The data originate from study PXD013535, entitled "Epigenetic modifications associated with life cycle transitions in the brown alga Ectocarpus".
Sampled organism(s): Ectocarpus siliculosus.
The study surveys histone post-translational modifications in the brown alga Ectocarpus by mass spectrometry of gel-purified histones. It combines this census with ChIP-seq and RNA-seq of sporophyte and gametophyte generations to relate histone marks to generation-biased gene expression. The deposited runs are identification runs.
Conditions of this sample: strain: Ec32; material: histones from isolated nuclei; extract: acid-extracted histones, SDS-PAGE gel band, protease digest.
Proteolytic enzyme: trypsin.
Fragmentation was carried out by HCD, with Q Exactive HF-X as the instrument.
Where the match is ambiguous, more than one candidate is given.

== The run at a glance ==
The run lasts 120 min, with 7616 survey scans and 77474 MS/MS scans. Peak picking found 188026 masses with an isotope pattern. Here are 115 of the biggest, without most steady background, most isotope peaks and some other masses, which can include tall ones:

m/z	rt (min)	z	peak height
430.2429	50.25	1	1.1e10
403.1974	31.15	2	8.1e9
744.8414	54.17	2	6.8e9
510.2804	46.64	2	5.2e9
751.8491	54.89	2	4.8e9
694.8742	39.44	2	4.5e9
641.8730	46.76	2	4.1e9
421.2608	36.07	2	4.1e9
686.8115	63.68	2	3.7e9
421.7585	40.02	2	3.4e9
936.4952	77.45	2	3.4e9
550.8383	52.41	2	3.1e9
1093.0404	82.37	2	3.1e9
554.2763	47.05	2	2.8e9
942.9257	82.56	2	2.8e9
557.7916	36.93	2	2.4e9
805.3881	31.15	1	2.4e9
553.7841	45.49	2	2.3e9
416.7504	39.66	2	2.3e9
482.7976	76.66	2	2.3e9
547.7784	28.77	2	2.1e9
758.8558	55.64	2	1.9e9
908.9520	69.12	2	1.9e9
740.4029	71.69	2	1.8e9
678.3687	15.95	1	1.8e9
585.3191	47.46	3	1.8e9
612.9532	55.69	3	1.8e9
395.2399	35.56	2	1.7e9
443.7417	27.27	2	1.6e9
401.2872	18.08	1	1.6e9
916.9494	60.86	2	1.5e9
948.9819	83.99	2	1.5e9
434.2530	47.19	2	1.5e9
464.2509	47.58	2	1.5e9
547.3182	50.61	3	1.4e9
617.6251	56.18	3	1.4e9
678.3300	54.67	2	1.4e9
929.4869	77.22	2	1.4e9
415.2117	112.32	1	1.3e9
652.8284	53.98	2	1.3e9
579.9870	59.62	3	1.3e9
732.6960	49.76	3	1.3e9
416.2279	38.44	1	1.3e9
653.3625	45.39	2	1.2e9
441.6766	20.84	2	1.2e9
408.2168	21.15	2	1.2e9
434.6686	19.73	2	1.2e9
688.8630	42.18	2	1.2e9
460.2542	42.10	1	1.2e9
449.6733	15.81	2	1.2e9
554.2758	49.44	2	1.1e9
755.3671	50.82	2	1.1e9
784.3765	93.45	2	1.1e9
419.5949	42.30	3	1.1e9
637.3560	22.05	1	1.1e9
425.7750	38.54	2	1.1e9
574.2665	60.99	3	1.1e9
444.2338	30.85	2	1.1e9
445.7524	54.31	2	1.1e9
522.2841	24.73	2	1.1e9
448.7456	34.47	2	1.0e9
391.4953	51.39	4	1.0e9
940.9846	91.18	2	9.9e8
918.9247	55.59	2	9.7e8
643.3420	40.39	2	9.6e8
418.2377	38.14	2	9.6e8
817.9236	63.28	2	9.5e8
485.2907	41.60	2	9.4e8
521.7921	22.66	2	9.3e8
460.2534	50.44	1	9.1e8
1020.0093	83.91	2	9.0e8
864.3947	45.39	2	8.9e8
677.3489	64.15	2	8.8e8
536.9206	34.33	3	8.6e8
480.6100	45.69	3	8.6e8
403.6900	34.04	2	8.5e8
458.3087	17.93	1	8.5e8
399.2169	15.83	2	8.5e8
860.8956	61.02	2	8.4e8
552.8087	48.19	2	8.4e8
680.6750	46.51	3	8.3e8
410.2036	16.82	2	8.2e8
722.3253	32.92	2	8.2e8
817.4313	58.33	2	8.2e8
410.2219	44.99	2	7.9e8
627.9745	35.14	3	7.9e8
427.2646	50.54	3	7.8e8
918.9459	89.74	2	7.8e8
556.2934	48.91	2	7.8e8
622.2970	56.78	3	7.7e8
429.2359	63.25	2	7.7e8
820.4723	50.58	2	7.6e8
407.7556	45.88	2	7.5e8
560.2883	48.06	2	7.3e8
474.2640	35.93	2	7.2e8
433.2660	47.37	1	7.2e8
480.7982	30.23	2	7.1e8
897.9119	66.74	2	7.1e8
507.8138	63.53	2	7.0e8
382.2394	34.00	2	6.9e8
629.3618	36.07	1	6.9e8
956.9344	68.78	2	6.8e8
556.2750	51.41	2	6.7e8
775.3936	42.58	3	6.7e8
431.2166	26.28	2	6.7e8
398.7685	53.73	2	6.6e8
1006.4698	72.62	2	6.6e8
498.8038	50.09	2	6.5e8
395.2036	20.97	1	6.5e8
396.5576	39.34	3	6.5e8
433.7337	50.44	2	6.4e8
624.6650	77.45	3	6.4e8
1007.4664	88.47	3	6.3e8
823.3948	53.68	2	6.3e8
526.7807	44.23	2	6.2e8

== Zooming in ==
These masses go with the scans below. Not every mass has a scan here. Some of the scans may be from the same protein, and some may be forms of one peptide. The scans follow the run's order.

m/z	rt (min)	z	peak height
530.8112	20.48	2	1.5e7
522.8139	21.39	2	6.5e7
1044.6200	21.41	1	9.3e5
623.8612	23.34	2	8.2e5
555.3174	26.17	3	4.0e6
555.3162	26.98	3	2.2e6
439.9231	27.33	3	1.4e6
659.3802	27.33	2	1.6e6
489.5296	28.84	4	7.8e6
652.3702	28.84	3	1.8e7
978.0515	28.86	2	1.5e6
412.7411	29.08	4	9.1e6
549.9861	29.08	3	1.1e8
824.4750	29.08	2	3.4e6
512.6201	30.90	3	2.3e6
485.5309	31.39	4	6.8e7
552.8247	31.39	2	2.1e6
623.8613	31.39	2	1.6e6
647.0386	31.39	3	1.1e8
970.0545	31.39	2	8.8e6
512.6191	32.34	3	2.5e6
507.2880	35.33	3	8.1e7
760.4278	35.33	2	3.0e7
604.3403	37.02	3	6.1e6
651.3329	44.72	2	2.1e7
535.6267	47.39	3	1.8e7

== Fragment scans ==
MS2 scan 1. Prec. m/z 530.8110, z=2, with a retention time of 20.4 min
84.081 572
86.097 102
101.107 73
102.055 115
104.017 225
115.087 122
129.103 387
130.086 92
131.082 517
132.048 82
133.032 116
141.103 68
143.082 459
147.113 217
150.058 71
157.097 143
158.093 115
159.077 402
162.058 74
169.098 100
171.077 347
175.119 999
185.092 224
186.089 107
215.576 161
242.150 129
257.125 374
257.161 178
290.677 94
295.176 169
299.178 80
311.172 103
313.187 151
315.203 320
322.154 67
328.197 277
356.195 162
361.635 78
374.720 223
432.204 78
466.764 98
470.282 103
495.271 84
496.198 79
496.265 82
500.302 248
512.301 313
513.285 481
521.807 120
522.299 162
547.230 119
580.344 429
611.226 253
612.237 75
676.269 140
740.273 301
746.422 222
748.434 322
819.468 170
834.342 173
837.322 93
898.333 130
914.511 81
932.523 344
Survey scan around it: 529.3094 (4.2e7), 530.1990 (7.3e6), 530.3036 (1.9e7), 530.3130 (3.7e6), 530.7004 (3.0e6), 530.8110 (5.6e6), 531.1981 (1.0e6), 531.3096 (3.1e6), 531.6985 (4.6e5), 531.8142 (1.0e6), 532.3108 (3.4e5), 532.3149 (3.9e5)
Fragment assignments:
immonium K-NH3 84.081
y6 580.344
y1-H2O 129.103
y10 932.523
y8 748.434
y3 315.203
y8^2+ 374.720
b8 746.422
y1 147.113
y9 819.468
b3-H2O 295.176
precursor-NH3^2+ 522.299
b3 313.187
b2 242.150
precursor-H2O^2+ 521.807
y10^2+ 466.764
y6^2+ 290.677
y1-NH3 130.086
b10 914.511
a1 101.107
Match: KP(ox)APAPPAPAK
Match confidence: 90%
Other contenders: -
From: Uncharacterized protein (Esi_0311_0009, D7FWQ9)

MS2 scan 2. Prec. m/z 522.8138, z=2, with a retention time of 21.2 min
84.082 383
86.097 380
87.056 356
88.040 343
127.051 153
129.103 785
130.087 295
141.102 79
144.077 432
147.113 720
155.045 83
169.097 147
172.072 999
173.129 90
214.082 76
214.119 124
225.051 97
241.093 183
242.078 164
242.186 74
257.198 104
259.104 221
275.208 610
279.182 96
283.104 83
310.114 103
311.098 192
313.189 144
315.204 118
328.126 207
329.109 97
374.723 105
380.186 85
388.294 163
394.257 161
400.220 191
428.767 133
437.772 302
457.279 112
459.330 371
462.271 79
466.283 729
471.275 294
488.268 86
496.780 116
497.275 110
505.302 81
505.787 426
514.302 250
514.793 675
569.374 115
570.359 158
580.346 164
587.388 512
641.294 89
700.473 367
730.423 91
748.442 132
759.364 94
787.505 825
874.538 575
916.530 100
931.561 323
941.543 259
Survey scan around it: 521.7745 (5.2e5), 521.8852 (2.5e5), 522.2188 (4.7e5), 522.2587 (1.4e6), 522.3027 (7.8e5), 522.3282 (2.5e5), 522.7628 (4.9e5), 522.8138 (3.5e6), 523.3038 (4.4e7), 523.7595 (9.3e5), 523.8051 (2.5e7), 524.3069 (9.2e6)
Against scan 1, the neutral mass is about 15.99 Da lighter. The peaks in common include that scan's y1, y3, y6, y8 and y8^2+. Moved by the same mass: that scan's b8 to 730.423, y10 to 916.530.
Fragment assignments:
y1-H2O 129.103
y1 147.113
immonium K-NH3 84.082
y1-NH3 130.087
precursor-NH3^2+ 514.302
y6 580.346
y8 748.442
y3 315.204
y8^2+ 374.723
y10 916.530
b3-H2O 279.182
b8 730.423
Match: KPAPAPPAPAK
Match confidence: 90%
Other contenders: -
From: Uncharacterized protein (Esi_0311_0009, D7FWQ9)
Likely co-fragmented peptide: NGSSIQAIKK (2+), giving b2 172.072, b3 259.104, y2 275.208, y3 388.294, y4 459.330, y5 587.388, y6 700.473, y7 787.505, y8 874.538, y9 931.561

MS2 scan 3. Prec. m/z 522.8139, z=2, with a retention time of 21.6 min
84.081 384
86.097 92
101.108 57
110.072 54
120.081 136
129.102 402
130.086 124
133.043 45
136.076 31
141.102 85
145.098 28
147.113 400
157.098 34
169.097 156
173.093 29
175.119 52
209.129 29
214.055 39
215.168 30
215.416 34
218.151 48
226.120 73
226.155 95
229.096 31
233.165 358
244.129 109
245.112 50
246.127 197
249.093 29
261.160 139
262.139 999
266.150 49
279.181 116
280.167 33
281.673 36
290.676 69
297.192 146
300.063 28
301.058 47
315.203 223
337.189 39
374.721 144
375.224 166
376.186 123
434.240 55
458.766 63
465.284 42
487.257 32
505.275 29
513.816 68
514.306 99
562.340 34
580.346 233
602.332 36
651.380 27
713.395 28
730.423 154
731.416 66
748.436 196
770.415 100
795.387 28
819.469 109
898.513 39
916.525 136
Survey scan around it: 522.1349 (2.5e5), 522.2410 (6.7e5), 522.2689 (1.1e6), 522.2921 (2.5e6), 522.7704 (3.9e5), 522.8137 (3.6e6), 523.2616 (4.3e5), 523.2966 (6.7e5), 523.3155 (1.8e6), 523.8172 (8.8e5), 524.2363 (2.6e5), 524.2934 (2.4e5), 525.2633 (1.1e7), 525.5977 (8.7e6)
The same precursor as scan 2 and at about the same time. Recurring here: that scan's b8, y1, y3, y6, y8, y8^2+ and y10.
Fragment assignments:
y1-H2O 129.102
y1 147.113
immonium K-NH3 84.081
y6 580.346
y3 315.203
y8 748.436
b8 730.423
b3 297.192
y8^2+ 374.721
y10 916.525
y1-NH3 130.086
b3-H2O 279.181
y9 819.469
precursor-NH3^2+ 514.306
b2 226.155
y6^2+ 290.676
y8-NH3 731.416
y10^2+ 458.766
a1 101.108
int PAPAP 434.240
int PAP 266.150
y2 218.151
b5 465.284
b10 898.513
int PAPA 337.189
b6^2+ 281.673
b6 562.340
b3-NH3 280.167
b2-NH3 209.129
b8-NH3 713.395
y7 651.380
Match: KPAPAPPAPAK
Match confidence: 99%
Other contenders: -
From: Uncharacterized protein (Esi_0311_0009, D7FWQ9)

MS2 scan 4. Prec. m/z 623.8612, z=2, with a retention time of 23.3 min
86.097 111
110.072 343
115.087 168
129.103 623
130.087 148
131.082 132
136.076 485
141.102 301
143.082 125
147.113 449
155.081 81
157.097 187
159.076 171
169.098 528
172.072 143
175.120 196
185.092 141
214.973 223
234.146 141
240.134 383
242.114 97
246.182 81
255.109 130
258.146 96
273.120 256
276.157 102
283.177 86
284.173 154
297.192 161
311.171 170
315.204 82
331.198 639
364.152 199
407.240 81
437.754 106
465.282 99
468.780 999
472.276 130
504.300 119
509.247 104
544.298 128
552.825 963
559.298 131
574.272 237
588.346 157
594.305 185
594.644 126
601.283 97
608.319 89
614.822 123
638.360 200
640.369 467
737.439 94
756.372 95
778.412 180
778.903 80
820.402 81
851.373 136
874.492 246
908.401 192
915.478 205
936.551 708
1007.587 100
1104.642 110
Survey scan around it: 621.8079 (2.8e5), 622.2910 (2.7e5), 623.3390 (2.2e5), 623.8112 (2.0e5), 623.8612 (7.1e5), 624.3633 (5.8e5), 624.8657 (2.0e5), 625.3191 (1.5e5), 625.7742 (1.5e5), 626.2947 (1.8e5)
Fragment assignments:
y9^2+ 468.780
y11^2+ 552.825
y9 936.551
y1-H2O 129.103
y6 640.369
y1 147.113
b3 240.134
b4 311.171
a2 115.087
int PAK 297.192
y12^2+ 588.346
y1-NH3 130.087
y4 472.276
b2 143.082
y10^2+ 504.300
y11 1104.642
y2 276.157
y10 1007.587
int PAPAK 465.282
y2-H2O 258.146
a4 283.177
Match: AAPAPAKPAPVEK
Match confidence: 99%
Other contenders: -
From: Uncharacterized protein (Esi_0311_0009, D7FWQ9)

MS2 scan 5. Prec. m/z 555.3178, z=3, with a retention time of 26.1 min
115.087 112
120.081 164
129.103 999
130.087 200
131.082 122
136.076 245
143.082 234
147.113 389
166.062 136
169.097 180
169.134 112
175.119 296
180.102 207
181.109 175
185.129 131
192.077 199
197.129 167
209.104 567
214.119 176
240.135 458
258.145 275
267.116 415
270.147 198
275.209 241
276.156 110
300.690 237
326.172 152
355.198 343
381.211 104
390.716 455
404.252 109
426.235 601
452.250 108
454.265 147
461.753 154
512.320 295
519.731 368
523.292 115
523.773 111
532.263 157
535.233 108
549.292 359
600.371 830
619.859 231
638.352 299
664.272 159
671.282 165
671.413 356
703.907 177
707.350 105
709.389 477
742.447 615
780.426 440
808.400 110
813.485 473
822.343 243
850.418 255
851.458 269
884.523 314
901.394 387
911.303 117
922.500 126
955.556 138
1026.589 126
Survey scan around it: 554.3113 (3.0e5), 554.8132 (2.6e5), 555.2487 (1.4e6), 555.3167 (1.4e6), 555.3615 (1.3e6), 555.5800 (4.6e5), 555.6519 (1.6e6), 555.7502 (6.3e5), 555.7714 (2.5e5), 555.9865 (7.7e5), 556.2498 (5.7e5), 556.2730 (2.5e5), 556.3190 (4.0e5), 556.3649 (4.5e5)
Fragment assignments:
y1-H2O 129.103
y5 600.371
y7 742.447
b4 426.235
b7 709.389
y8 813.485
b2-H2O 240.135
b8^2+ 390.716
b8 780.426
y1 147.113
y6 671.413
b3 355.198
y9 884.523
b6 638.352
b2 258.145
b9 851.458
y2 275.209
y5^2+ 300.690
int AA 143.082
y13^2+ 619.859
y1-NH3 130.087
b5^2+ 270.147
b3-H2O^2+ 169.097
y15^2+ 703.907
int AAA 214.119
int PV 197.129
b10^2+ 461.753
int PVE 326.172
int PVEK 454.265
y10 955.556
b10 922.500
y11 1026.589
int PAP(ox)VAA 523.292
int AA-CO 115.087
int PV-CO 169.134
y3 404.252
int PAP(ox)VA 452.250
int PAP(ox)V 381.211
Match: KEPAP(ox)VAAAAAAPVEKK
Match confidence: 70%
Other contenders: -
From: Uncharacterized protein (Esi_0311_0009, D7FWQ9), if the peptide is right

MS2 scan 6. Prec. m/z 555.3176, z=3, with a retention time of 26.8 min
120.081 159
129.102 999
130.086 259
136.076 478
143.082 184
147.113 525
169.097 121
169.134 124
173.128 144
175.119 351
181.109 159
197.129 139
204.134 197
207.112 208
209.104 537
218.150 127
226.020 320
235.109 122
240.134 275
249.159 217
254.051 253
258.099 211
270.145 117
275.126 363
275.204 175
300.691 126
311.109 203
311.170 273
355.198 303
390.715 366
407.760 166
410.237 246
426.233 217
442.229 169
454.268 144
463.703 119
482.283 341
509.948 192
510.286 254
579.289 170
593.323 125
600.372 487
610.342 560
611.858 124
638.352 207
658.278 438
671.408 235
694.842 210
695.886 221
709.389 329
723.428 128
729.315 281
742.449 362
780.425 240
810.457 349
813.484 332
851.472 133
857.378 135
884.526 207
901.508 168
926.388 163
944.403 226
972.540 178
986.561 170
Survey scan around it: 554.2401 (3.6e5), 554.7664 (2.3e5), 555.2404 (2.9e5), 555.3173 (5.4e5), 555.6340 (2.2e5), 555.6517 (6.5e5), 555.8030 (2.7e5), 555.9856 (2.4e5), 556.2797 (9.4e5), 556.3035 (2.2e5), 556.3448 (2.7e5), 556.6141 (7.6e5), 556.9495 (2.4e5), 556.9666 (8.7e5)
Fragment assignments: none made
Match: unassigned

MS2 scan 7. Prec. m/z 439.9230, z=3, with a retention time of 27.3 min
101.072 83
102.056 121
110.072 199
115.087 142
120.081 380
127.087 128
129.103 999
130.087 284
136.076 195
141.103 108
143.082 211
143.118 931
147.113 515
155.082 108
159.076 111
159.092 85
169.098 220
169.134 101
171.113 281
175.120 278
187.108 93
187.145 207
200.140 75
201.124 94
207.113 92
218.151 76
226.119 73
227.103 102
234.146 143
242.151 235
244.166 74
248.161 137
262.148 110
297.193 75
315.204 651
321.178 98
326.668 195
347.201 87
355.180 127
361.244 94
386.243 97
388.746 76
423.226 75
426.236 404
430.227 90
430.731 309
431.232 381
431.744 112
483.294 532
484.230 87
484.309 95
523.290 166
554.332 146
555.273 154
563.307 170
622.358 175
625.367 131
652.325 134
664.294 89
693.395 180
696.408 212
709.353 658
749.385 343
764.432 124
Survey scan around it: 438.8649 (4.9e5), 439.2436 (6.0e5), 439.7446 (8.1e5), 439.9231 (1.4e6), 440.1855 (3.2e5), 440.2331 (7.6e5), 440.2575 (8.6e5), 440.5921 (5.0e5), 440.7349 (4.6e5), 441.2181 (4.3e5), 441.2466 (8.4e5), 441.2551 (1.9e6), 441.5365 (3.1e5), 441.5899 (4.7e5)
Fragment assignments:
y1-H2O 129.103
y3 315.204
y5 483.294
y1 147.113
b4 426.236
y1-NH3 130.087
y5^2+ 242.151
y8 696.408
b7 693.395
b6 622.358
b5 523.290
y6 554.332
y7 625.367
b8 764.432
immonium E 102.056
b5^2+ 262.148
y4 386.243
y2-NH3 201.124
b7^2+ 347.201
y2 218.151
b3 297.193
b2 200.140
int PEPV 423.226
Match: KAPEPVAAAPAPAK
Match confidence: 99%
Other contenders: -
From: Uncharacterized protein (Esi_0311_0009, D7FWQ9)

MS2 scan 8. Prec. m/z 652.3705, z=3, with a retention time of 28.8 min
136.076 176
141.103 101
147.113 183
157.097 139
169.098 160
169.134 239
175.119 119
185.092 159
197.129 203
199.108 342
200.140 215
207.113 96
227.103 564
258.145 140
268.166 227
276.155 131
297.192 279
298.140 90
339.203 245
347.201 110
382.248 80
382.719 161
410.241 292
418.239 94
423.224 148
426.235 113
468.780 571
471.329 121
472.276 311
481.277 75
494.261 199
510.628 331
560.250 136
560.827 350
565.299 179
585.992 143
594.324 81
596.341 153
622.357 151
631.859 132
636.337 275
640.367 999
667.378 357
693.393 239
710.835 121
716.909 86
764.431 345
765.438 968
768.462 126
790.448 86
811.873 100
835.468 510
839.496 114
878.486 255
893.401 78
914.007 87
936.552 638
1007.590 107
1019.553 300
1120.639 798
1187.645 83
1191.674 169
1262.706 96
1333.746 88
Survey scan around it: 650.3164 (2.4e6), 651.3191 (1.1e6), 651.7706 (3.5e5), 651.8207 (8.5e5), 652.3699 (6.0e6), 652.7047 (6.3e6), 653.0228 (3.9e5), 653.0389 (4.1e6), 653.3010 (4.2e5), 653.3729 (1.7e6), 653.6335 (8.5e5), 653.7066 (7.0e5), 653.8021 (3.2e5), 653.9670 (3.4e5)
Against scan 7, this peptide measures about 637.34 Da heavier. Recurring here: scan 7's b2, b3, b4, b6, b7, b7^2+, b8 and y1. Moved by the same mass, divided by the ion's charge: that scan's y5 to 1120.639 (y11 here), y5^2+ to 560.827 (y11^2+ here), y6 to 1191.674 (y12 here), y7 to 1262.706 (y13 here), y8 to 1333.746 (y14 here).
Fragment assignments:
y6 640.367
y16^2+ 765.438
y11 1120.639
y9 936.552
y9^2+ 468.780
int PE 227.103
b9 835.468
y14^2+ 667.378
y11^2+ 560.827
b8 764.431
int PE-CO 199.108
y4 472.276
b11 1019.553
int PVAAA 410.241
b3 297.192
y18^2+ 878.486
int PVAA 339.203
b7 693.393
int PV-CO 169.134
int PVA 268.166
b2 200.140
int PV 197.129
int PEPVA 494.261
y1 147.113
int PEPVAA 565.299
y12 1191.674
b8^2+ 382.719
int AP 169.098
int AP(ox) 185.092
y12^2+ 596.341
b6 622.357
int PEPV 423.224
y18^3+ 585.992
y2-H2O 258.145
int AP(ox)-CO 157.097
y13^2+ 631.859
y2 276.155
y7 768.462
y8 839.496
b4 426.235
b7^2+ 347.201
y10 1007.590
int AP-CO 141.103
y13 1262.706
b9^2+ 418.239
int APE 298.140
y14 1333.746
y19^2+ 914.007
y15^2+ 716.909
b13 1187.645
b13^2+ 594.324
int P(ox)APAK 481.277
Match: KAPEPVAAAP(ox)APAKPAPVEK
Match confidence: 90%
Other contenders: -
From: Uncharacterized protein (Esi_0311_0009, D7FWQ9)

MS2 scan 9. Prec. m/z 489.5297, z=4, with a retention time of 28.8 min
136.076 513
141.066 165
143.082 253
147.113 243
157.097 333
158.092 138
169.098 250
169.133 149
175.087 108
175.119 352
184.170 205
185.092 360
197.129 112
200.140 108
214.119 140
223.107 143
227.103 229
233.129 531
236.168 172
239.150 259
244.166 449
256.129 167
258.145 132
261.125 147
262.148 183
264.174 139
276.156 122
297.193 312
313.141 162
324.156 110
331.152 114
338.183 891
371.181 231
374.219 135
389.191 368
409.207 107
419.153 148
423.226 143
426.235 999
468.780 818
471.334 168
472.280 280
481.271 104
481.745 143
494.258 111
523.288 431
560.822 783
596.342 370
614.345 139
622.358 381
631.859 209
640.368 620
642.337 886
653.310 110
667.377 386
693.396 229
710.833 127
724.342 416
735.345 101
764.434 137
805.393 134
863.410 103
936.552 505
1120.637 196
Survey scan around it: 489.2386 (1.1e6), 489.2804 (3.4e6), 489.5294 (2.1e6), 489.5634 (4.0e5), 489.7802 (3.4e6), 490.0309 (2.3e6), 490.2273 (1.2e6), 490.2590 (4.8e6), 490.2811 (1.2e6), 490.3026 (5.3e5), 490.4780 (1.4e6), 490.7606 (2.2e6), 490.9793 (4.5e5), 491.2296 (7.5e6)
Same neutral mass as scan 8, in a different charge state and at about the same time. Recurring here: scan 8's y6, y9, y9^2+, y11, y11^2+, y12^2+, y13^2+ and y14^2+.
Fragment assignments:
b4 426.235
y9^2+ 468.780
y11^2+ 560.822
y6 640.368
y9 936.552
b5 523.288
y14^2+ 667.377
b6 622.358
y12^2+ 596.342
int AP(ox) 185.092
int AP(ox)-CO 157.097
b3 297.193
y4 472.280
int AA 143.082
int AP 169.098
y1 147.113
b7 693.396
int PE 227.103
y13^2+ 631.859
y11 1120.637
b5^2+ 262.148
int AAP(ox) 256.129
int PV-CO 169.133
int PEPV 423.226
int AAA 214.119
b8 764.434
y11^3+ 374.219
y2-H2O 258.145
y2 276.156
int PV 197.129
int PEP 324.156
b2 200.140
b4-NH3 409.207
Match: KAPEPVAAAP(ox)APAKPAPVEK
Match confidence: 75%
Other contenders: -
From: Uncharacterized protein (Esi_0311_0009, D7FWQ9), if the peptide is right

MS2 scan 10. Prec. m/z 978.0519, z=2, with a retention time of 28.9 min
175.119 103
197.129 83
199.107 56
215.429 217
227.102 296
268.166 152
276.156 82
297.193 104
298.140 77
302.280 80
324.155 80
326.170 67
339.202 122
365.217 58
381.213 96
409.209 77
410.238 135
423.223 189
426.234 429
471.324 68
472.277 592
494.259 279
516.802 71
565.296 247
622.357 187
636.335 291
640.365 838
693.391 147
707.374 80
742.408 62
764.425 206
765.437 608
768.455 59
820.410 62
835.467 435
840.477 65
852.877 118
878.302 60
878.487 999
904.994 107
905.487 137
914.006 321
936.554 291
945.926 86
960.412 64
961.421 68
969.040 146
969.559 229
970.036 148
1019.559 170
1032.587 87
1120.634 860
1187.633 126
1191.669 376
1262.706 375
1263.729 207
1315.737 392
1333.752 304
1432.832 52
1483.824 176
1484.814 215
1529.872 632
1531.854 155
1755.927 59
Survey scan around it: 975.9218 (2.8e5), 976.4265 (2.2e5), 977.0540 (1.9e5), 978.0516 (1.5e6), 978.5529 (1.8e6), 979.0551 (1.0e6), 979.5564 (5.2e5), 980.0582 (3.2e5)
The same neutral mass as scan 8, at another charge and at about the same time. Shared peaks include that scan's y9, y11, y12, y13, y14, y16^2+, y18^2+ and y19^2+.
Fragment assignments:
y18^2+ 878.487
y11 1120.634
y6 640.365
y16 1529.872
y16^2+ 765.437
y4 472.277
b9 835.467
b4 426.234
b14 1315.737
y12 1191.669
y13 1262.706
y19^2+ 914.006
y14 1333.752
int PE 227.102
y9 936.554
int PEPVA 494.259
int PEPVAA 565.296
b8 764.425
int PEPV 423.223
b6 622.357
b16 1483.824
b11 1019.559
int PVA 268.166
b7 693.391
precursor-H2O^2+ 969.040
y19-NH3^2+ 905.487
int PVAAA 410.238
b13 1187.633
int PVAA 339.202
b19^2+ 904.994
b3 297.193
int PV 197.129
y2 276.156
int PEP 324.155
b4-NH3 409.209
int APE 298.140
int EPV 326.170
b18^2+ 840.477
b16^2+ 742.408
y7 768.455
int PAPV 365.217
int PE-CO 199.107
y15 1432.832
Match: KAPEPVAAAP(ox)APAKPAPVEK
Match confidence: 75%
Other contenders: -
From: Uncharacterized protein (Esi_0311_0009, D7FWQ9), if the peptide is right

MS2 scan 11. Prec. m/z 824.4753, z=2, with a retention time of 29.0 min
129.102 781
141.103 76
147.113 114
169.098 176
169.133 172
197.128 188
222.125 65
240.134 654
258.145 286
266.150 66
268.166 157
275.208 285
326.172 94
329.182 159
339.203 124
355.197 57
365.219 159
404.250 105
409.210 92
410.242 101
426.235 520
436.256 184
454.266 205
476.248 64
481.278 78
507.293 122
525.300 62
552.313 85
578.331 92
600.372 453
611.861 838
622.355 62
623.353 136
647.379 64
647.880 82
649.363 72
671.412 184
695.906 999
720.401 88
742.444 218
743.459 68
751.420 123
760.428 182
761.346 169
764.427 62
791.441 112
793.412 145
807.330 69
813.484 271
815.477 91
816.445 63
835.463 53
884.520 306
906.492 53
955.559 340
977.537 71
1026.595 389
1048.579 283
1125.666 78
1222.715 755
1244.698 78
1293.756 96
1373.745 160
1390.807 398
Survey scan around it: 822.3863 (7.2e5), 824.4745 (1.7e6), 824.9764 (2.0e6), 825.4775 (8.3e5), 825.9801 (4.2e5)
Fragment assignments:
y15^2+ 695.906
y13^2+ 611.861
y1-H2O 129.102
y13 1222.715
b2-H2O 240.134
b4 426.235
y5 600.372
y15 1390.807
y11 1026.595
y10 955.559
y9 884.520
b2 258.145
y2 275.208
b12 1048.579
y8 813.484
y7 742.444
int PVEK 454.266
int PV 197.128
int PAPVA 436.256
y6 671.412
y16^2+ 760.428
int PA 169.098
int PV-CO 169.133
b15 1373.745
int PAPV 365.219
int APV 268.166
int APVA 339.203
b16^2+ 751.420
int PAPVAA 507.293
y1 147.113
y3 404.250
int PVAAA 410.242
y14 1293.756
int PVE 326.172
b4-NH3 409.210
precursor-H2O^2+ 815.477
y14^2+ isotope 647.880
int PVAAAA 481.278
y12 1125.666
b14 1244.698
int PA-CO 141.103
b11 977.537
int PAP 266.150
y14^2+ 647.379
b8 764.427
b6 622.355
b3 355.197
b9 835.463
Match: KEPAPVAAAAAAPVEKK
Match confidence: 99%
Other contenders: -
From: Uncharacterized protein (Esi_0311_0009, D7FWQ9)

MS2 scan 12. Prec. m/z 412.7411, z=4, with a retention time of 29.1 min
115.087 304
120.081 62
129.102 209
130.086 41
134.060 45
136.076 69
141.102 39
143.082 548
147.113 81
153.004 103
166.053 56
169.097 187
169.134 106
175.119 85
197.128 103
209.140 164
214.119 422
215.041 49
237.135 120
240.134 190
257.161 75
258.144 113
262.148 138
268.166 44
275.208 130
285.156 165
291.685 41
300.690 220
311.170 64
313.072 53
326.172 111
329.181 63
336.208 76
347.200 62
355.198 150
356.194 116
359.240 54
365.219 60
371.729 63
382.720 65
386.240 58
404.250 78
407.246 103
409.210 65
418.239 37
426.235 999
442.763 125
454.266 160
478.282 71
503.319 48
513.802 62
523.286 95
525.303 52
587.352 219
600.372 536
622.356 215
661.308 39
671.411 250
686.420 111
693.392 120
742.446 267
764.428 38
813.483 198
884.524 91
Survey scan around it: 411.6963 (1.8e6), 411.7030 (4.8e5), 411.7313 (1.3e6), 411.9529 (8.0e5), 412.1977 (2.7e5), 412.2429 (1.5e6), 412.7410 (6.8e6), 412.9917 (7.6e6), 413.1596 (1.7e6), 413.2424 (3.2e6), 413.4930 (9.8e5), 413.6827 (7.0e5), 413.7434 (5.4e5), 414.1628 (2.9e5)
The same neutral mass as scan 11, in a different charge state and at about the same time. Recurring here: that scan's y1, y2, y3, y5, y6, y7, y8 and y9.
Fragment assignments:
b4 426.235
int AA 143.082
y5 600.372
int AAA 214.119
int AA-CO 115.087
y7 742.446
y6 671.411
y5^2+ 300.690
b6 622.356
y1-H2O 129.102
y8 813.483
b2-H2O 240.134
b3-H2O^2+ 169.097
int AAAA 285.156
int PVEK 454.266
b3 355.198
b5^2+ 262.148
y2 275.208
y9^2+ 442.763
b7 693.392
b2 258.144
int PVE 326.172
int PV-CO 169.134
int PV 197.128
y8^2+ 407.246
b5 523.286
y9 884.524
y1 147.113
y3 404.250
y6^2+ 336.208
y10^2+ 478.282
b4-NH3 409.210
b8^2+ 382.720
int AAAP 311.170
y7^2+ 371.729
b7^2+ 347.200
y11^2+ 513.802
int PAPV 365.219
y3-H2O 386.240
y4 503.319
int APV 268.166
y1-NH3 130.086
y5-H2O^2+ 291.685
b8 764.428
b9^2+ 418.239
Match: KEPAPVAAAAAAPVEKK
Match confidence: 99%
Other contenders: -
From: Uncharacterized protein (Esi_0311_0009, D7FWQ9)

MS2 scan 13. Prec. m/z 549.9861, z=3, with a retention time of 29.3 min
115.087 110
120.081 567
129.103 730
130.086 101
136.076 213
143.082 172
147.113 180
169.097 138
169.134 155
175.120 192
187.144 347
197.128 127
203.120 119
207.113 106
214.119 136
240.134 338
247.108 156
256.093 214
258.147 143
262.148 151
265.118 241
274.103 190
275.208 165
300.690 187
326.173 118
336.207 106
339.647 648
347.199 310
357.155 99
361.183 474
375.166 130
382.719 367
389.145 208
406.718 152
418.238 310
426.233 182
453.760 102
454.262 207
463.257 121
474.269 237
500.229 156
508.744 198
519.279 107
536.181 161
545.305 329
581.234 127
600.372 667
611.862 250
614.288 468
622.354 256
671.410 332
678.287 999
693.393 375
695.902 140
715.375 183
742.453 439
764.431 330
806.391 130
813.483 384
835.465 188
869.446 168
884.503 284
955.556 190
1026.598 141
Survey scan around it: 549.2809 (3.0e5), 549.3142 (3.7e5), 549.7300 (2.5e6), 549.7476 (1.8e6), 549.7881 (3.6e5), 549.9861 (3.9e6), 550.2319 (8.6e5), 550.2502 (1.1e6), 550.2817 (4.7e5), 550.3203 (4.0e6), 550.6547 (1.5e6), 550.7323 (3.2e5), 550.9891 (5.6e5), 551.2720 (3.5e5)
The same neutral mass as scan 11, in a different charge state and at about the same time. Shared peaks include that scan's y5, y6, y7, y8, y10, y11, y13^2+ and y15^2+.
Fragment assignments:
y1-H2O 129.103
y5 600.372
y7 742.453
y8 813.483
b7 693.393
b8^2+ 382.719
b2-H2O 240.134
y6 671.410
b8 764.431
b7^2+ 347.199
b9^2+ 418.238
b6 622.354
y13^2+ 611.862
y10 955.556
b9 835.465
y5^2+ 300.690
b4 426.233
y1 147.113
int AA 143.082
y2 275.208
int PV-CO 169.134
b5^2+ 262.148
b2 258.147
y11 1026.598
y15^2+ 695.902
b3-H2O^2+ 169.097
int AAA 214.119
int PV 197.128
int PVE 326.173
int AA-CO 115.087
y6^2+ 336.207
b10^2+ 453.760
y1-NH3 130.086
Match: KEPAPVAAAAAAPVEKK
Match confidence: 99%
Other contenders: -
From: Uncharacterized protein (Esi_0311_0009, D7FWQ9)

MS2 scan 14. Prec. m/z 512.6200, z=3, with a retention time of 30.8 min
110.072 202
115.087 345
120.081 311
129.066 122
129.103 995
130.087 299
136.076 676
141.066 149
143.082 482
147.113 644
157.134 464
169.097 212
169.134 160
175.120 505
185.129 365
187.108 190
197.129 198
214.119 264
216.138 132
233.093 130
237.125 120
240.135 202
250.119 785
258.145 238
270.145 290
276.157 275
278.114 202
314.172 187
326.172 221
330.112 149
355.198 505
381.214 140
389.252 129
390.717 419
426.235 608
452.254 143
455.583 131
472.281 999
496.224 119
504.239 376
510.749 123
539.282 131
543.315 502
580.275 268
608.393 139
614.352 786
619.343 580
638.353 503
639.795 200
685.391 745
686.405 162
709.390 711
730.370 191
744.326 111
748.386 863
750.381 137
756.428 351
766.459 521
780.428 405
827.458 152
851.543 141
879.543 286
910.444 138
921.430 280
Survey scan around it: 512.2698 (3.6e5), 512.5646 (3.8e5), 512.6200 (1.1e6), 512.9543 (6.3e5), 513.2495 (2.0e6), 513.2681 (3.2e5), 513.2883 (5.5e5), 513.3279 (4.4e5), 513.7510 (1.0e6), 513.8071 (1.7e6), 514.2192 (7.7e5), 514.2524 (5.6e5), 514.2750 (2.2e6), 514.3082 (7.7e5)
Fragment assignments:
y4 472.281
y1-H2O 129.103
y6 614.352
y7 685.391
b7 709.390
y1 147.113
b4 426.235
b3 355.198
b6 638.353
y5 543.315
int AA 143.082
b8^2+ 390.717
b8 780.428
y8 756.428
int AA-CO 115.087
y1-NH3 130.087
b5^2+ 270.145
y2 276.157
int AAA 214.119
b2 258.145
int PVE 326.172
b3-H2O^2+ 169.097
b2-H2O 240.135
int PV 197.129
int PV-CO 169.134
y9 827.458
int PAP(ox)VA 452.254
int PAP(ox)V 381.214
b5 539.282
Match: KEPAP(ox)VAAAAAAPVEK
Match confidence: 45%
Other contenders: KEP(ox)APVAAAAAAPVEK (confidence 25%)
Same sequence; the site is what is uncertain.
From: Uncharacterized protein (Esi_0311_0009, D7FWQ9), if the peptide is right

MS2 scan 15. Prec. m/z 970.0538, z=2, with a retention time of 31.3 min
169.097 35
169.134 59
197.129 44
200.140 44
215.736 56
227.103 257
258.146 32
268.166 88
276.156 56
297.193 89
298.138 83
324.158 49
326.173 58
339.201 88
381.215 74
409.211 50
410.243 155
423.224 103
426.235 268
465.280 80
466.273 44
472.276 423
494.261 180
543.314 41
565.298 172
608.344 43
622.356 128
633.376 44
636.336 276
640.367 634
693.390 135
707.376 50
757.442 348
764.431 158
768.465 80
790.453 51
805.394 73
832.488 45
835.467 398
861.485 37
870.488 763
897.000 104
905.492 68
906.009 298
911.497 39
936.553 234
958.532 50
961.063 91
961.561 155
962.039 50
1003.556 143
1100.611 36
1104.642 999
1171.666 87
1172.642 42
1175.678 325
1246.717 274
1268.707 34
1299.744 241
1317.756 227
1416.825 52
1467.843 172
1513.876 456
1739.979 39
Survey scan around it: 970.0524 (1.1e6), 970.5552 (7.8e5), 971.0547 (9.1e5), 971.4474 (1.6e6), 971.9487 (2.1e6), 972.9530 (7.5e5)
Against scan 8, the neutral mass is about 16.00 Da lighter. Shared peaks include scan 8's b7, b8, b9, y2, y4, y6, y7 and y9. Shifted by that mass: that scan's b11 to 1003.556, y11 to 1104.642, y12 to 1175.678, y13 to 1246.717, y14 to 1317.756.
Fragment assignments:
y11 1104.642
y18^2+ 870.488
y6 640.367
y16 1513.876
y4 472.276
b9 835.467
y16^2+ 757.442
y12 1175.678
y19^2+ 906.009
y13 1246.717
b4 426.235
int PE 227.103
b14 1299.744
y9 936.553
y14 1317.756
int PEPVA 494.261
int PEPVAA 565.298
b16 1467.843
b8 764.431
int PVAAA 410.243
b11 1003.556
b7 693.390
b6 622.356
b19^2+ 897.000
int PEPV 423.224
b3 297.193
int PVAA 339.201
int PVA 268.166
int APE 298.138
int PAPAK 465.280
y7 768.465
int PV-CO 169.134
int EPV 326.173
y2 276.156
y15 1416.825
b4-NH3 409.211
int PEP 324.158
b18^2+ 832.488
b2 200.140
int PV 197.129
y5 543.314
y18 1739.979
y18-H2O^2+ 861.485
b12 1100.611
int AP 169.097
y2-H2O 258.146
Match: KAPEPVAAAPAPAKPAPVEK
Match confidence: 99%
Other contenders: -
From: Uncharacterized protein (Esi_0311_0009, D7FWQ9)

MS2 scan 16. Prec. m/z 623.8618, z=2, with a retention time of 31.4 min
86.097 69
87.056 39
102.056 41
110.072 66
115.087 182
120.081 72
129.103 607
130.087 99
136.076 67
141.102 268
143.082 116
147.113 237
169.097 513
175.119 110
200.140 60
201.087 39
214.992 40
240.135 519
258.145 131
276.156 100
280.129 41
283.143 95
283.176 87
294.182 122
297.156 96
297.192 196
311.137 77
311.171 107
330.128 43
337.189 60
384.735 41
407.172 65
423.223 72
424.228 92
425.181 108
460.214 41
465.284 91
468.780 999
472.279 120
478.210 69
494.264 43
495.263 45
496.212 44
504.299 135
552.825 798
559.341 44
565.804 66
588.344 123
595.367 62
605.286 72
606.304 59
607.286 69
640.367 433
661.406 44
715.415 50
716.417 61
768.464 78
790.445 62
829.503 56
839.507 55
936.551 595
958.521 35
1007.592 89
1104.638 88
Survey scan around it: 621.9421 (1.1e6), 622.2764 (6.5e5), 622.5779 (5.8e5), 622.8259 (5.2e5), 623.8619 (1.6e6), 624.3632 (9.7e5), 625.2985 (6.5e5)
The same precursor as scan 4, but 8 min later. Recurring here: that scan's y6, y9, y9^2+, y10, y10^2+, y11, y11^2+ and y12^2+.
Fragment assignments:
y9^2+ 468.780
y11^2+ 552.825
y1-H2O 129.103
y9 936.551
b3 240.135
int AP 169.097
y6 640.367
int AP-CO 141.102
y1 147.113
int PAK 297.192
a2 115.087
y10^2+ 504.299
y2-H2O 258.145
y12^2+ 588.344
y4 472.279
b2 143.082
b4 311.171
y2 276.156
y1-NH3 130.087
int PAPAK 465.284
y10 1007.592
y11 1104.638
a4 283.176
y7 768.464
int APAP 337.189
int AK 200.140
y8 839.507
int PAPVE 494.264
immonium E 102.056
y7^2+ 384.735
Match: AAPAPAKPAPVEK
Match confidence: 99%
Other contenders: -
From: Uncharacterized protein (Esi_0311_0009, D7FWQ9)

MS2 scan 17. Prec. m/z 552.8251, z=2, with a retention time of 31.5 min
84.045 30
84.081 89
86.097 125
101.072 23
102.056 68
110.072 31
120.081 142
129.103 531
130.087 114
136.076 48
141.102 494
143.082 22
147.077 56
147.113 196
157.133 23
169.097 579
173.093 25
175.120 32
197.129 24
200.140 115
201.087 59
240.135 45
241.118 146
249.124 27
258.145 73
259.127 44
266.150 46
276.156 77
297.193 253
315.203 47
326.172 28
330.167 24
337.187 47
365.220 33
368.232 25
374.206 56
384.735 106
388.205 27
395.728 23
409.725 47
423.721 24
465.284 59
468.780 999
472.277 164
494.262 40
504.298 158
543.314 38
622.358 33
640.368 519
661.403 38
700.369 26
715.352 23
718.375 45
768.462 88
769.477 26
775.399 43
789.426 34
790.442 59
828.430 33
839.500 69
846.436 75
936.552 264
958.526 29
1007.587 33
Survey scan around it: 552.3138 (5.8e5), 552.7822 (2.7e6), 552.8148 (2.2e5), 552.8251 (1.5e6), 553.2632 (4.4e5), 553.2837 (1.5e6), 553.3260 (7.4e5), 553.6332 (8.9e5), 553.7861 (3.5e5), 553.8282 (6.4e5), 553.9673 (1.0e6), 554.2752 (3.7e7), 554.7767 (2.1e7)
Against scan 4, this peptide measures about 142.07 Da lighter. Shared peaks include that scan's y1, y2, y4, y6, y9, y9^2+, y10 and y10^2+. Moved by the same mass: that scan's b4 to 169.097 (b2 here).
Fragment assignments:
y9^2+ 468.780
b2 169.097
y1-H2O 129.103
y6 640.368
a2 141.102
y9 936.552
int PAK 297.193
y1 147.113
y4 472.277
y10^2+ 504.298
int AK 200.140
y1-NH3 130.087
y7^2+ 384.735
immonium K-NH3 84.081
y7 768.462
y2 276.156
y2-H2O 258.145
y8 839.500
immonium E 102.056
b5 465.284
b4 337.187
b3 266.150
int APA 240.135
y2-NH3 259.127
int PAPVE 494.262
y5 543.314
int PAPV 365.220
y10 1007.587
y6-H2O 622.358
immonium E-H2O 84.045
int PVE 326.172
int APAK 368.232
int PV 197.129
Match: PAPAKPAPVEK
Match confidence: 99%
Other contenders: -
From: Uncharacterized protein (Esi_0311_0009, D7FWQ9)

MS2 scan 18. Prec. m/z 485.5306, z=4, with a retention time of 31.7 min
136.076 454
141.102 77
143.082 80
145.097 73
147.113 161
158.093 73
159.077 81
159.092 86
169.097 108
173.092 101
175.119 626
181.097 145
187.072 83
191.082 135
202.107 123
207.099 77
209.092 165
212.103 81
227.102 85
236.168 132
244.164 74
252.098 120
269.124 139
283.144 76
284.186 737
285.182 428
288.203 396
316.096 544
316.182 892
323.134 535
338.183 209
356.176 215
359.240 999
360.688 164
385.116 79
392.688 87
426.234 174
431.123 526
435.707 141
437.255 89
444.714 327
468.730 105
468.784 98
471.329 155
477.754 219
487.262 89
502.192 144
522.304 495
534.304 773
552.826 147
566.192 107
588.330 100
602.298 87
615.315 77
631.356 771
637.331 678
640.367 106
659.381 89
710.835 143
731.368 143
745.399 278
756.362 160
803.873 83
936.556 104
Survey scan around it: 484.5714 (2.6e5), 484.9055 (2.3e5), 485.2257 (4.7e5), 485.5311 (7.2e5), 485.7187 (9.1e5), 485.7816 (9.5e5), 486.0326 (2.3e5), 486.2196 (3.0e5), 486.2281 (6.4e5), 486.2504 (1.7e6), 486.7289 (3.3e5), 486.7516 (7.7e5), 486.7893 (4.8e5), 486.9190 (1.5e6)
Same neutral mass as scan 15, at another charge and at about the same time. The peaks in common include that scan's b4, y6 and y9.
Fragment assignments:
b17^3+ 522.304
b4 426.234
y1 147.113
y11^2+ 552.826
y6 640.367
y9 936.556
y9^2+ 468.784
y14^2+ 659.381
Match: KAPEPVAAAPAPAKPAPVEK
Match confidence: 90%
Other contenders: -
From: Uncharacterized protein (Esi_0311_0009, D7FWQ9)

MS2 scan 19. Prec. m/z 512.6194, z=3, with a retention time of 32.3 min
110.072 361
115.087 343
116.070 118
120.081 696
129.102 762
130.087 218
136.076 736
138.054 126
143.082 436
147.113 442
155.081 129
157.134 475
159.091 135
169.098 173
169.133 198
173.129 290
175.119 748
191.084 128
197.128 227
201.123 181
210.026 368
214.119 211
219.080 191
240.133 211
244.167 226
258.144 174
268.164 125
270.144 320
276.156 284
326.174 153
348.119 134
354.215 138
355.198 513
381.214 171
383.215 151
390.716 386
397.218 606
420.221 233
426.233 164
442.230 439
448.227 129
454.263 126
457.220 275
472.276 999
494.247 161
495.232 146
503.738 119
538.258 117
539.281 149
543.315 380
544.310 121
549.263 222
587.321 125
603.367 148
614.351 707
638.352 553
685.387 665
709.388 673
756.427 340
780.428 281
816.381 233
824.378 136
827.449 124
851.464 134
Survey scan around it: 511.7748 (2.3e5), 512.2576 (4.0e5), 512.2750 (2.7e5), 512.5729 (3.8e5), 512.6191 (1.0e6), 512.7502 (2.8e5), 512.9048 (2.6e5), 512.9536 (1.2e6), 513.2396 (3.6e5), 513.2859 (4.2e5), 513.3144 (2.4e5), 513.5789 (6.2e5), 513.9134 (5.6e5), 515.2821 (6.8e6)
Fragment assignments:
y4 472.276
y1-H2O 129.102
y6 614.351
b7 709.388
y7 685.387
b6 638.352
b7^2+ 355.198
y1 147.113
b4 442.230
int AA 143.082
b8^2+ 390.716
y5 543.315
int AA-CO 115.087
y8 756.427
b5^2+ 270.144
y2 276.156
b8 780.428
int PV 197.128
y1-NH3 130.087
b2-H2O 240.133
int AAA 214.119
int PV-CO 169.133
b2 258.144
int AP 169.098
int P(ox)APV 381.214
b9^2+ 426.233
b5 539.281
b9 851.464
y4-H2O 454.263
int APV 268.164
Match: KEP(ox)APVAAAAAAPVEK
Match confidence: 70%
Other contenders: -
From: Uncharacterized protein (Esi_0311_0009, D7FWQ9), if the peptide is right

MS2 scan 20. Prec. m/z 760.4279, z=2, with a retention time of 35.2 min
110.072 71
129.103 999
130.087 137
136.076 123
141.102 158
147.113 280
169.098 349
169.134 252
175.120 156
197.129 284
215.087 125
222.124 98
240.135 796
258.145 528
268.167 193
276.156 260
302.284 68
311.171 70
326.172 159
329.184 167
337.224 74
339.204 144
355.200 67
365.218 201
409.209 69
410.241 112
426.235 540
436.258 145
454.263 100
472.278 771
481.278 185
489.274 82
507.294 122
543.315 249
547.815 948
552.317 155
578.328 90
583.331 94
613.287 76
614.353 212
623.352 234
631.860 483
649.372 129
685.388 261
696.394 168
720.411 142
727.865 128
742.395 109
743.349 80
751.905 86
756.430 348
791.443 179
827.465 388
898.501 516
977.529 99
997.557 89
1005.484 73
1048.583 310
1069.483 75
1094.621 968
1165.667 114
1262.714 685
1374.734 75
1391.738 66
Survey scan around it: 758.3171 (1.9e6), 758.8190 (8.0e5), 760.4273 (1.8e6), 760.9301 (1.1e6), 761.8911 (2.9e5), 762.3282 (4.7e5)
Compared with scan 12, the neutral mass is about 128.09 Da lighter. Recurring here: scan 12's b2, b3, b4 and y1. Shifted by that mass: scan 12's y3 to 276.156 (y2 here), y5 to 472.278 (y4 here), y6 to 543.315 (y5 here), y7 to 614.353 (y6 here), y8 to 685.388 (y7 here).
Fragment assignments:
y1-H2O 129.103
y12 1094.621
y12^2+ 547.815
b2-H2O 240.135
y4 472.278
y14 1262.714
b4 426.235
b2 258.145
y10 898.501
y14^2+ 631.860
y9 827.465
int PA 169.098
y8 756.430
b12 1048.583
int PV 197.129
y1 147.113
y7 685.388
y2 276.156
int PV-CO 169.134
y5 543.315
y14-NH3^2+ 623.352
y6 614.353
int PAPV 365.218
int APV 268.167
int PVAAAA 481.278
int PVE 326.172
int PA-CO 141.102
int PAPVA 436.258
int APVA 339.204
y1-NH3 130.087
int PAPVAA 507.294
y13 1165.667
int PVAAA 410.241
y4-H2O 454.263
y13^2+ 583.331
b11^2+ 489.274
y15-NH3 1374.734
int AAAP 311.171
b4-NH3 409.209
b3 355.200
Match: KEPAPVAAAAAAPVEK
Match confidence: 99%
Other contenders: -
From: Uncharacterized protein (Esi_0311_0009, D7FWQ9)

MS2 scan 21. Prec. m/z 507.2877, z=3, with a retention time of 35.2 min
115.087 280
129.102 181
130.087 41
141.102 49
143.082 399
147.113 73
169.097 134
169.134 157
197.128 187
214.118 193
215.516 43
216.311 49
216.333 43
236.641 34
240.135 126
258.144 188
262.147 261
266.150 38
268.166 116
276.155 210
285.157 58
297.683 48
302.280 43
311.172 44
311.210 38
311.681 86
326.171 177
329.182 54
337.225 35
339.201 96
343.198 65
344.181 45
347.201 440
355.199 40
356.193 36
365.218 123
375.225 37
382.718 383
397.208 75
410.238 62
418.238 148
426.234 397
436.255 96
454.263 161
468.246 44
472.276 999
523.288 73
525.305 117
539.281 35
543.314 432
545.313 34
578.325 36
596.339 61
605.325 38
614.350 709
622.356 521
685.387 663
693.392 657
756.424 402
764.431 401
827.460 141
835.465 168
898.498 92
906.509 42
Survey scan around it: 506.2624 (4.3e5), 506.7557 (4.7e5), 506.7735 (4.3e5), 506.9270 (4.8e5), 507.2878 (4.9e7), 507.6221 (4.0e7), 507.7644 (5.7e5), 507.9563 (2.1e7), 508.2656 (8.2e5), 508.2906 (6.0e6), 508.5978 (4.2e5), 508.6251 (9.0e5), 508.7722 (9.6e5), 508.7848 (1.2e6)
Same neutral mass as scan 20, at another charge and at about the same time. Shared peaks include scan 20's y2, y4, y5, y6, y7, y8, y9 and y10.
Fragment assignments:
y4 472.276
y6 614.350
y7 685.387
b7 693.392
b6 622.356
b7^2+ 347.201
y5 543.314
y8 756.424
b8 764.431
int AA 143.082
b4 426.234
b8^2+ 382.718
int AA-CO 115.087
b5^2+ 262.147
y2 276.155
int AAA 214.118
b2 258.144
int PV 197.128
y1-H2O 129.102
int PVE 326.171
b9 835.465
y4-H2O 454.263
int PV-CO 169.134
b9^2+ 418.238
y9 827.460
b3-H2O^2+ 169.097
b2-H2O 240.135
int PAPV 365.218
y5-H2O 525.305
int APV 268.166
int PAPVA 436.255
int APVA 339.201
y10 898.498
b6^2+ 311.681
int APVE 397.208
b5 523.288
y1 147.113
y7^2+ 343.198
int PVAAA 410.238
y6-H2O 596.339
int AAAA 285.157
int AAAP 311.172
b10 906.509
y1-NH3 130.087
b3 355.199
int PAP 266.150
b6-NH3 605.325
y3 375.225
y4^2+ 236.641
Match: KEPAPVAAAAAAPVEK
Match confidence: 99%
Other contenders: -
From: Uncharacterized protein (Esi_0311_0009, D7FWQ9)

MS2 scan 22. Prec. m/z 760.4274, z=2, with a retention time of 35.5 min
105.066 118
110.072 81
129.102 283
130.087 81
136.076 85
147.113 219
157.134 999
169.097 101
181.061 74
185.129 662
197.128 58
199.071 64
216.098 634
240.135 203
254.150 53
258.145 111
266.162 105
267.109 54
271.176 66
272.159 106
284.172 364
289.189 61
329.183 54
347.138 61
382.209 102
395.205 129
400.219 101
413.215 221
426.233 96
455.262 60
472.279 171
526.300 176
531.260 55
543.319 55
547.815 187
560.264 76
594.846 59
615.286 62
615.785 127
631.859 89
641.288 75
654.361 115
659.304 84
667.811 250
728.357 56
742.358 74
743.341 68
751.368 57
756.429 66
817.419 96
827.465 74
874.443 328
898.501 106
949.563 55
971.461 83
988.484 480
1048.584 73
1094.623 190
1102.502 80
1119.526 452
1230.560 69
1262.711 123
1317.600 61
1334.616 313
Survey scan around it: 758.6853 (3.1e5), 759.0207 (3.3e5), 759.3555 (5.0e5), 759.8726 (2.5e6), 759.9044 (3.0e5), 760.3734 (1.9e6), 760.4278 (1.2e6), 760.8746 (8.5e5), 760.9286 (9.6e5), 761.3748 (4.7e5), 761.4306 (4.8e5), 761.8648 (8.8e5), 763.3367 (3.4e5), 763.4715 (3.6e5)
Same precursor as scan 20 and at about the same time. Shared peaks include that scan's y5, y8, y9, y10, y12, y12^2+, y14 and y14^2+.
Fragment assignments:
y1-H2O 129.102
y1 147.113
b2-H2O 240.135
y12 1094.623
y12^2+ 547.815
y4 472.279
y14 1262.711
b2 258.145
y10 898.501
b4 426.233
y14^2+ 631.859
y1-NH3 130.087
y9 827.465
b12 1048.584
y8 756.429
y5 543.319
Match: KEPAPVAAAAAAPVEK
Match confidence: 99%
Other contenders: -
From: Uncharacterized protein (Esi_0311_0009, D7FWQ9)
Likely co-fragmented peptide: AISQMNGYQIEHK (2+), giving b2 185.129, b3 272.159, y2 284.172, b4 400.219, y3 413.215, y4 526.300, b5 531.260, y5 654.361, y6 817.419, y7 874.443, y8 988.484, y9 1119.526, y11 1334.616

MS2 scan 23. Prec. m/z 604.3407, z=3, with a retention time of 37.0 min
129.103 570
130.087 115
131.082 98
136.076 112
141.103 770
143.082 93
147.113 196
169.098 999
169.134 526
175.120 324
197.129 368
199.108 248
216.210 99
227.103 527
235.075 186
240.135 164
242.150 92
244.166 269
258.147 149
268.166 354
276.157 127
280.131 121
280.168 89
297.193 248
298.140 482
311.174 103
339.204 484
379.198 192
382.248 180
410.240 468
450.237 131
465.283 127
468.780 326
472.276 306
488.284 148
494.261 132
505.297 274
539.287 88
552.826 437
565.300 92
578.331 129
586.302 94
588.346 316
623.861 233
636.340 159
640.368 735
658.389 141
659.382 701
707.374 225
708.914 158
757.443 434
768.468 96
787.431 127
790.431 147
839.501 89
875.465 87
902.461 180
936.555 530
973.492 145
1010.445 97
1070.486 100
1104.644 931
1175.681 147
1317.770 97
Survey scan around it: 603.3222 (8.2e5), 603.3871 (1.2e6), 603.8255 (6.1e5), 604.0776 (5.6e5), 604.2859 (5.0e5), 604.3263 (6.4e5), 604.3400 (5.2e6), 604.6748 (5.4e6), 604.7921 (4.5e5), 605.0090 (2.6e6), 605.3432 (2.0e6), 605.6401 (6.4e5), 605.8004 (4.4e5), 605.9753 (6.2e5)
Relative to scan 15, this peptide measures about 128.09 Da lighter. The peaks in common include that scan's y2, y4, y6, y7, y9, y11, y12 and y16^2+. Moved by the same mass: that scan's b3 to 169.098 (b2 here), b4 to 298.140 (b3 here), b6 to 494.261 (b5 here), b7 to 565.300 (b6 here), b8 to 636.340 (b7 here).
Fragment assignments:
b2 169.098
y11 1104.644
a2 141.103
y6 640.368
y14^2+ 659.382
y1-H2O 129.103
y9 936.555
int PE 227.103
int PV-CO 169.134
int PVAA 339.204
b3 298.140
int PVAAA 410.240
y11^2+ 552.826
y16^2+ 757.443
int PV 197.129
int PVA 268.166
y9^2+ 468.780
y12^2+ 588.346
y4 472.276
y16^3+ 505.297
int PAK 297.193
int PE-CO 199.108
y13^2+ 623.861
b8 707.374
y1 147.113
int AAP 240.135
b7 636.340
y15^2+ 708.914
y2-H2O 258.147
y12 1175.681
b5 494.261
int PAPAK 465.283
y2 276.157
b3-H2O 280.131
y1-NH3 130.087
int AAAP 311.174
y7 768.468
int AA 143.082
b6 565.300
int VAA 242.150
y8 839.501
b10 875.465
Match: APEPVAAAPAPAKPAPVEK
Match confidence: 99%
Other contenders: -
From: Uncharacterized protein (Esi_0311_0009, D7FWQ9)

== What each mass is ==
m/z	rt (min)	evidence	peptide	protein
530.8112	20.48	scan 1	KP(ox)APAPPAPAK	Uncharacterized protein (D7FWQ9)
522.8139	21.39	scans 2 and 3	KPAPAPPAPAK	Uncharacterized protein (D7FWQ9)
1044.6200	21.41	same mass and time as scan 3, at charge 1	KPAPAPPAPAK	Uncharacterized protein (D7FWQ9)
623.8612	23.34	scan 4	AAPAPAKPAPVEK	Uncharacterized protein (D7FWQ9)
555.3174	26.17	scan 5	KEPAP(ox)VAAAAAAPVEKK (uncertain)	Uncharacterized protein (D7FWQ9), if the peptide is right
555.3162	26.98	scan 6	unlabelled	-
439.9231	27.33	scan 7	KAPEPVAAAPAPAK	Uncharacterized protein (D7FWQ9)
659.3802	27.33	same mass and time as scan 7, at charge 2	KAPEPVAAAPAPAK	Uncharacterized protein (D7FWQ9)
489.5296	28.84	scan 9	KAPEPVAAAP(ox)APAKPAPVEK (uncertain)	Uncharacterized protein (D7FWQ9), if the peptide is right
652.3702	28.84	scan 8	KAPEPVAAAP(ox)APAKPAPVEK	Uncharacterized protein (D7FWQ9)
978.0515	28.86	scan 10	KAPEPVAAAP(ox)APAKPAPVEK (uncertain)	Uncharacterized protein (D7FWQ9), if the peptide is right
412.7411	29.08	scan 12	KEPAPVAAAAAAPVEKK	Uncharacterized protein (D7FWQ9)
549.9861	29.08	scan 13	KEPAPVAAAAAAPVEKK	Uncharacterized protein (D7FWQ9)
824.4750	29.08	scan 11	KEPAPVAAAAAAPVEKK	Uncharacterized protein (D7FWQ9)
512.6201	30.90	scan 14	KEPAP(ox)VAAAAAAPVEK (only a guess)	Uncharacterized protein (D7FWQ9), if the peptide is right
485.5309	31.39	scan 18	KAPEPVAAAPAPAKPAPVEK	Uncharacterized protein (D7FWQ9)
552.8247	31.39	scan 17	PAPAKPAPVEK	Uncharacterized protein (D7FWQ9)
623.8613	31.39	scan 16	AAPAPAKPAPVEK	Uncharacterized protein (D7FWQ9)
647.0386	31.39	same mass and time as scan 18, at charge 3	KAPEPVAAAPAPAKPAPVEK	Uncharacterized protein (D7FWQ9)
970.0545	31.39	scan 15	KAPEPVAAAPAPAKPAPVEK	Uncharacterized protein (D7FWQ9)
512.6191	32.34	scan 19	KEP(ox)APVAAAAAAPVEK (uncertain)	Uncharacterized protein (D7FWQ9), if the peptide is right
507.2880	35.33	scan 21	KEPAPVAAAAAAPVEK	Uncharacterized protein (D7FWQ9)
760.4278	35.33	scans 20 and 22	KEPAPVAAAAAAPVEK	Uncharacterized protein (D7FWQ9)
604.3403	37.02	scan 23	APEPVAAAPAPAKPAPVEK	Uncharacterized protein (D7FWQ9)
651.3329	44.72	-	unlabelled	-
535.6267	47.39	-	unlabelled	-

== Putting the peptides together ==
- Scans 1, 2, 3, 4, 7, 8, 11, 12, 13, 15, 16, 17, 18, 20, 21, 22 and 23: 8 peptides of Uncharacterized protein (Esi_0311_0009, D7FWQ9). These scans cover residues 106-153 of its 250 residues. Scans 5, 9, 10, 14 and 19 may belong here too.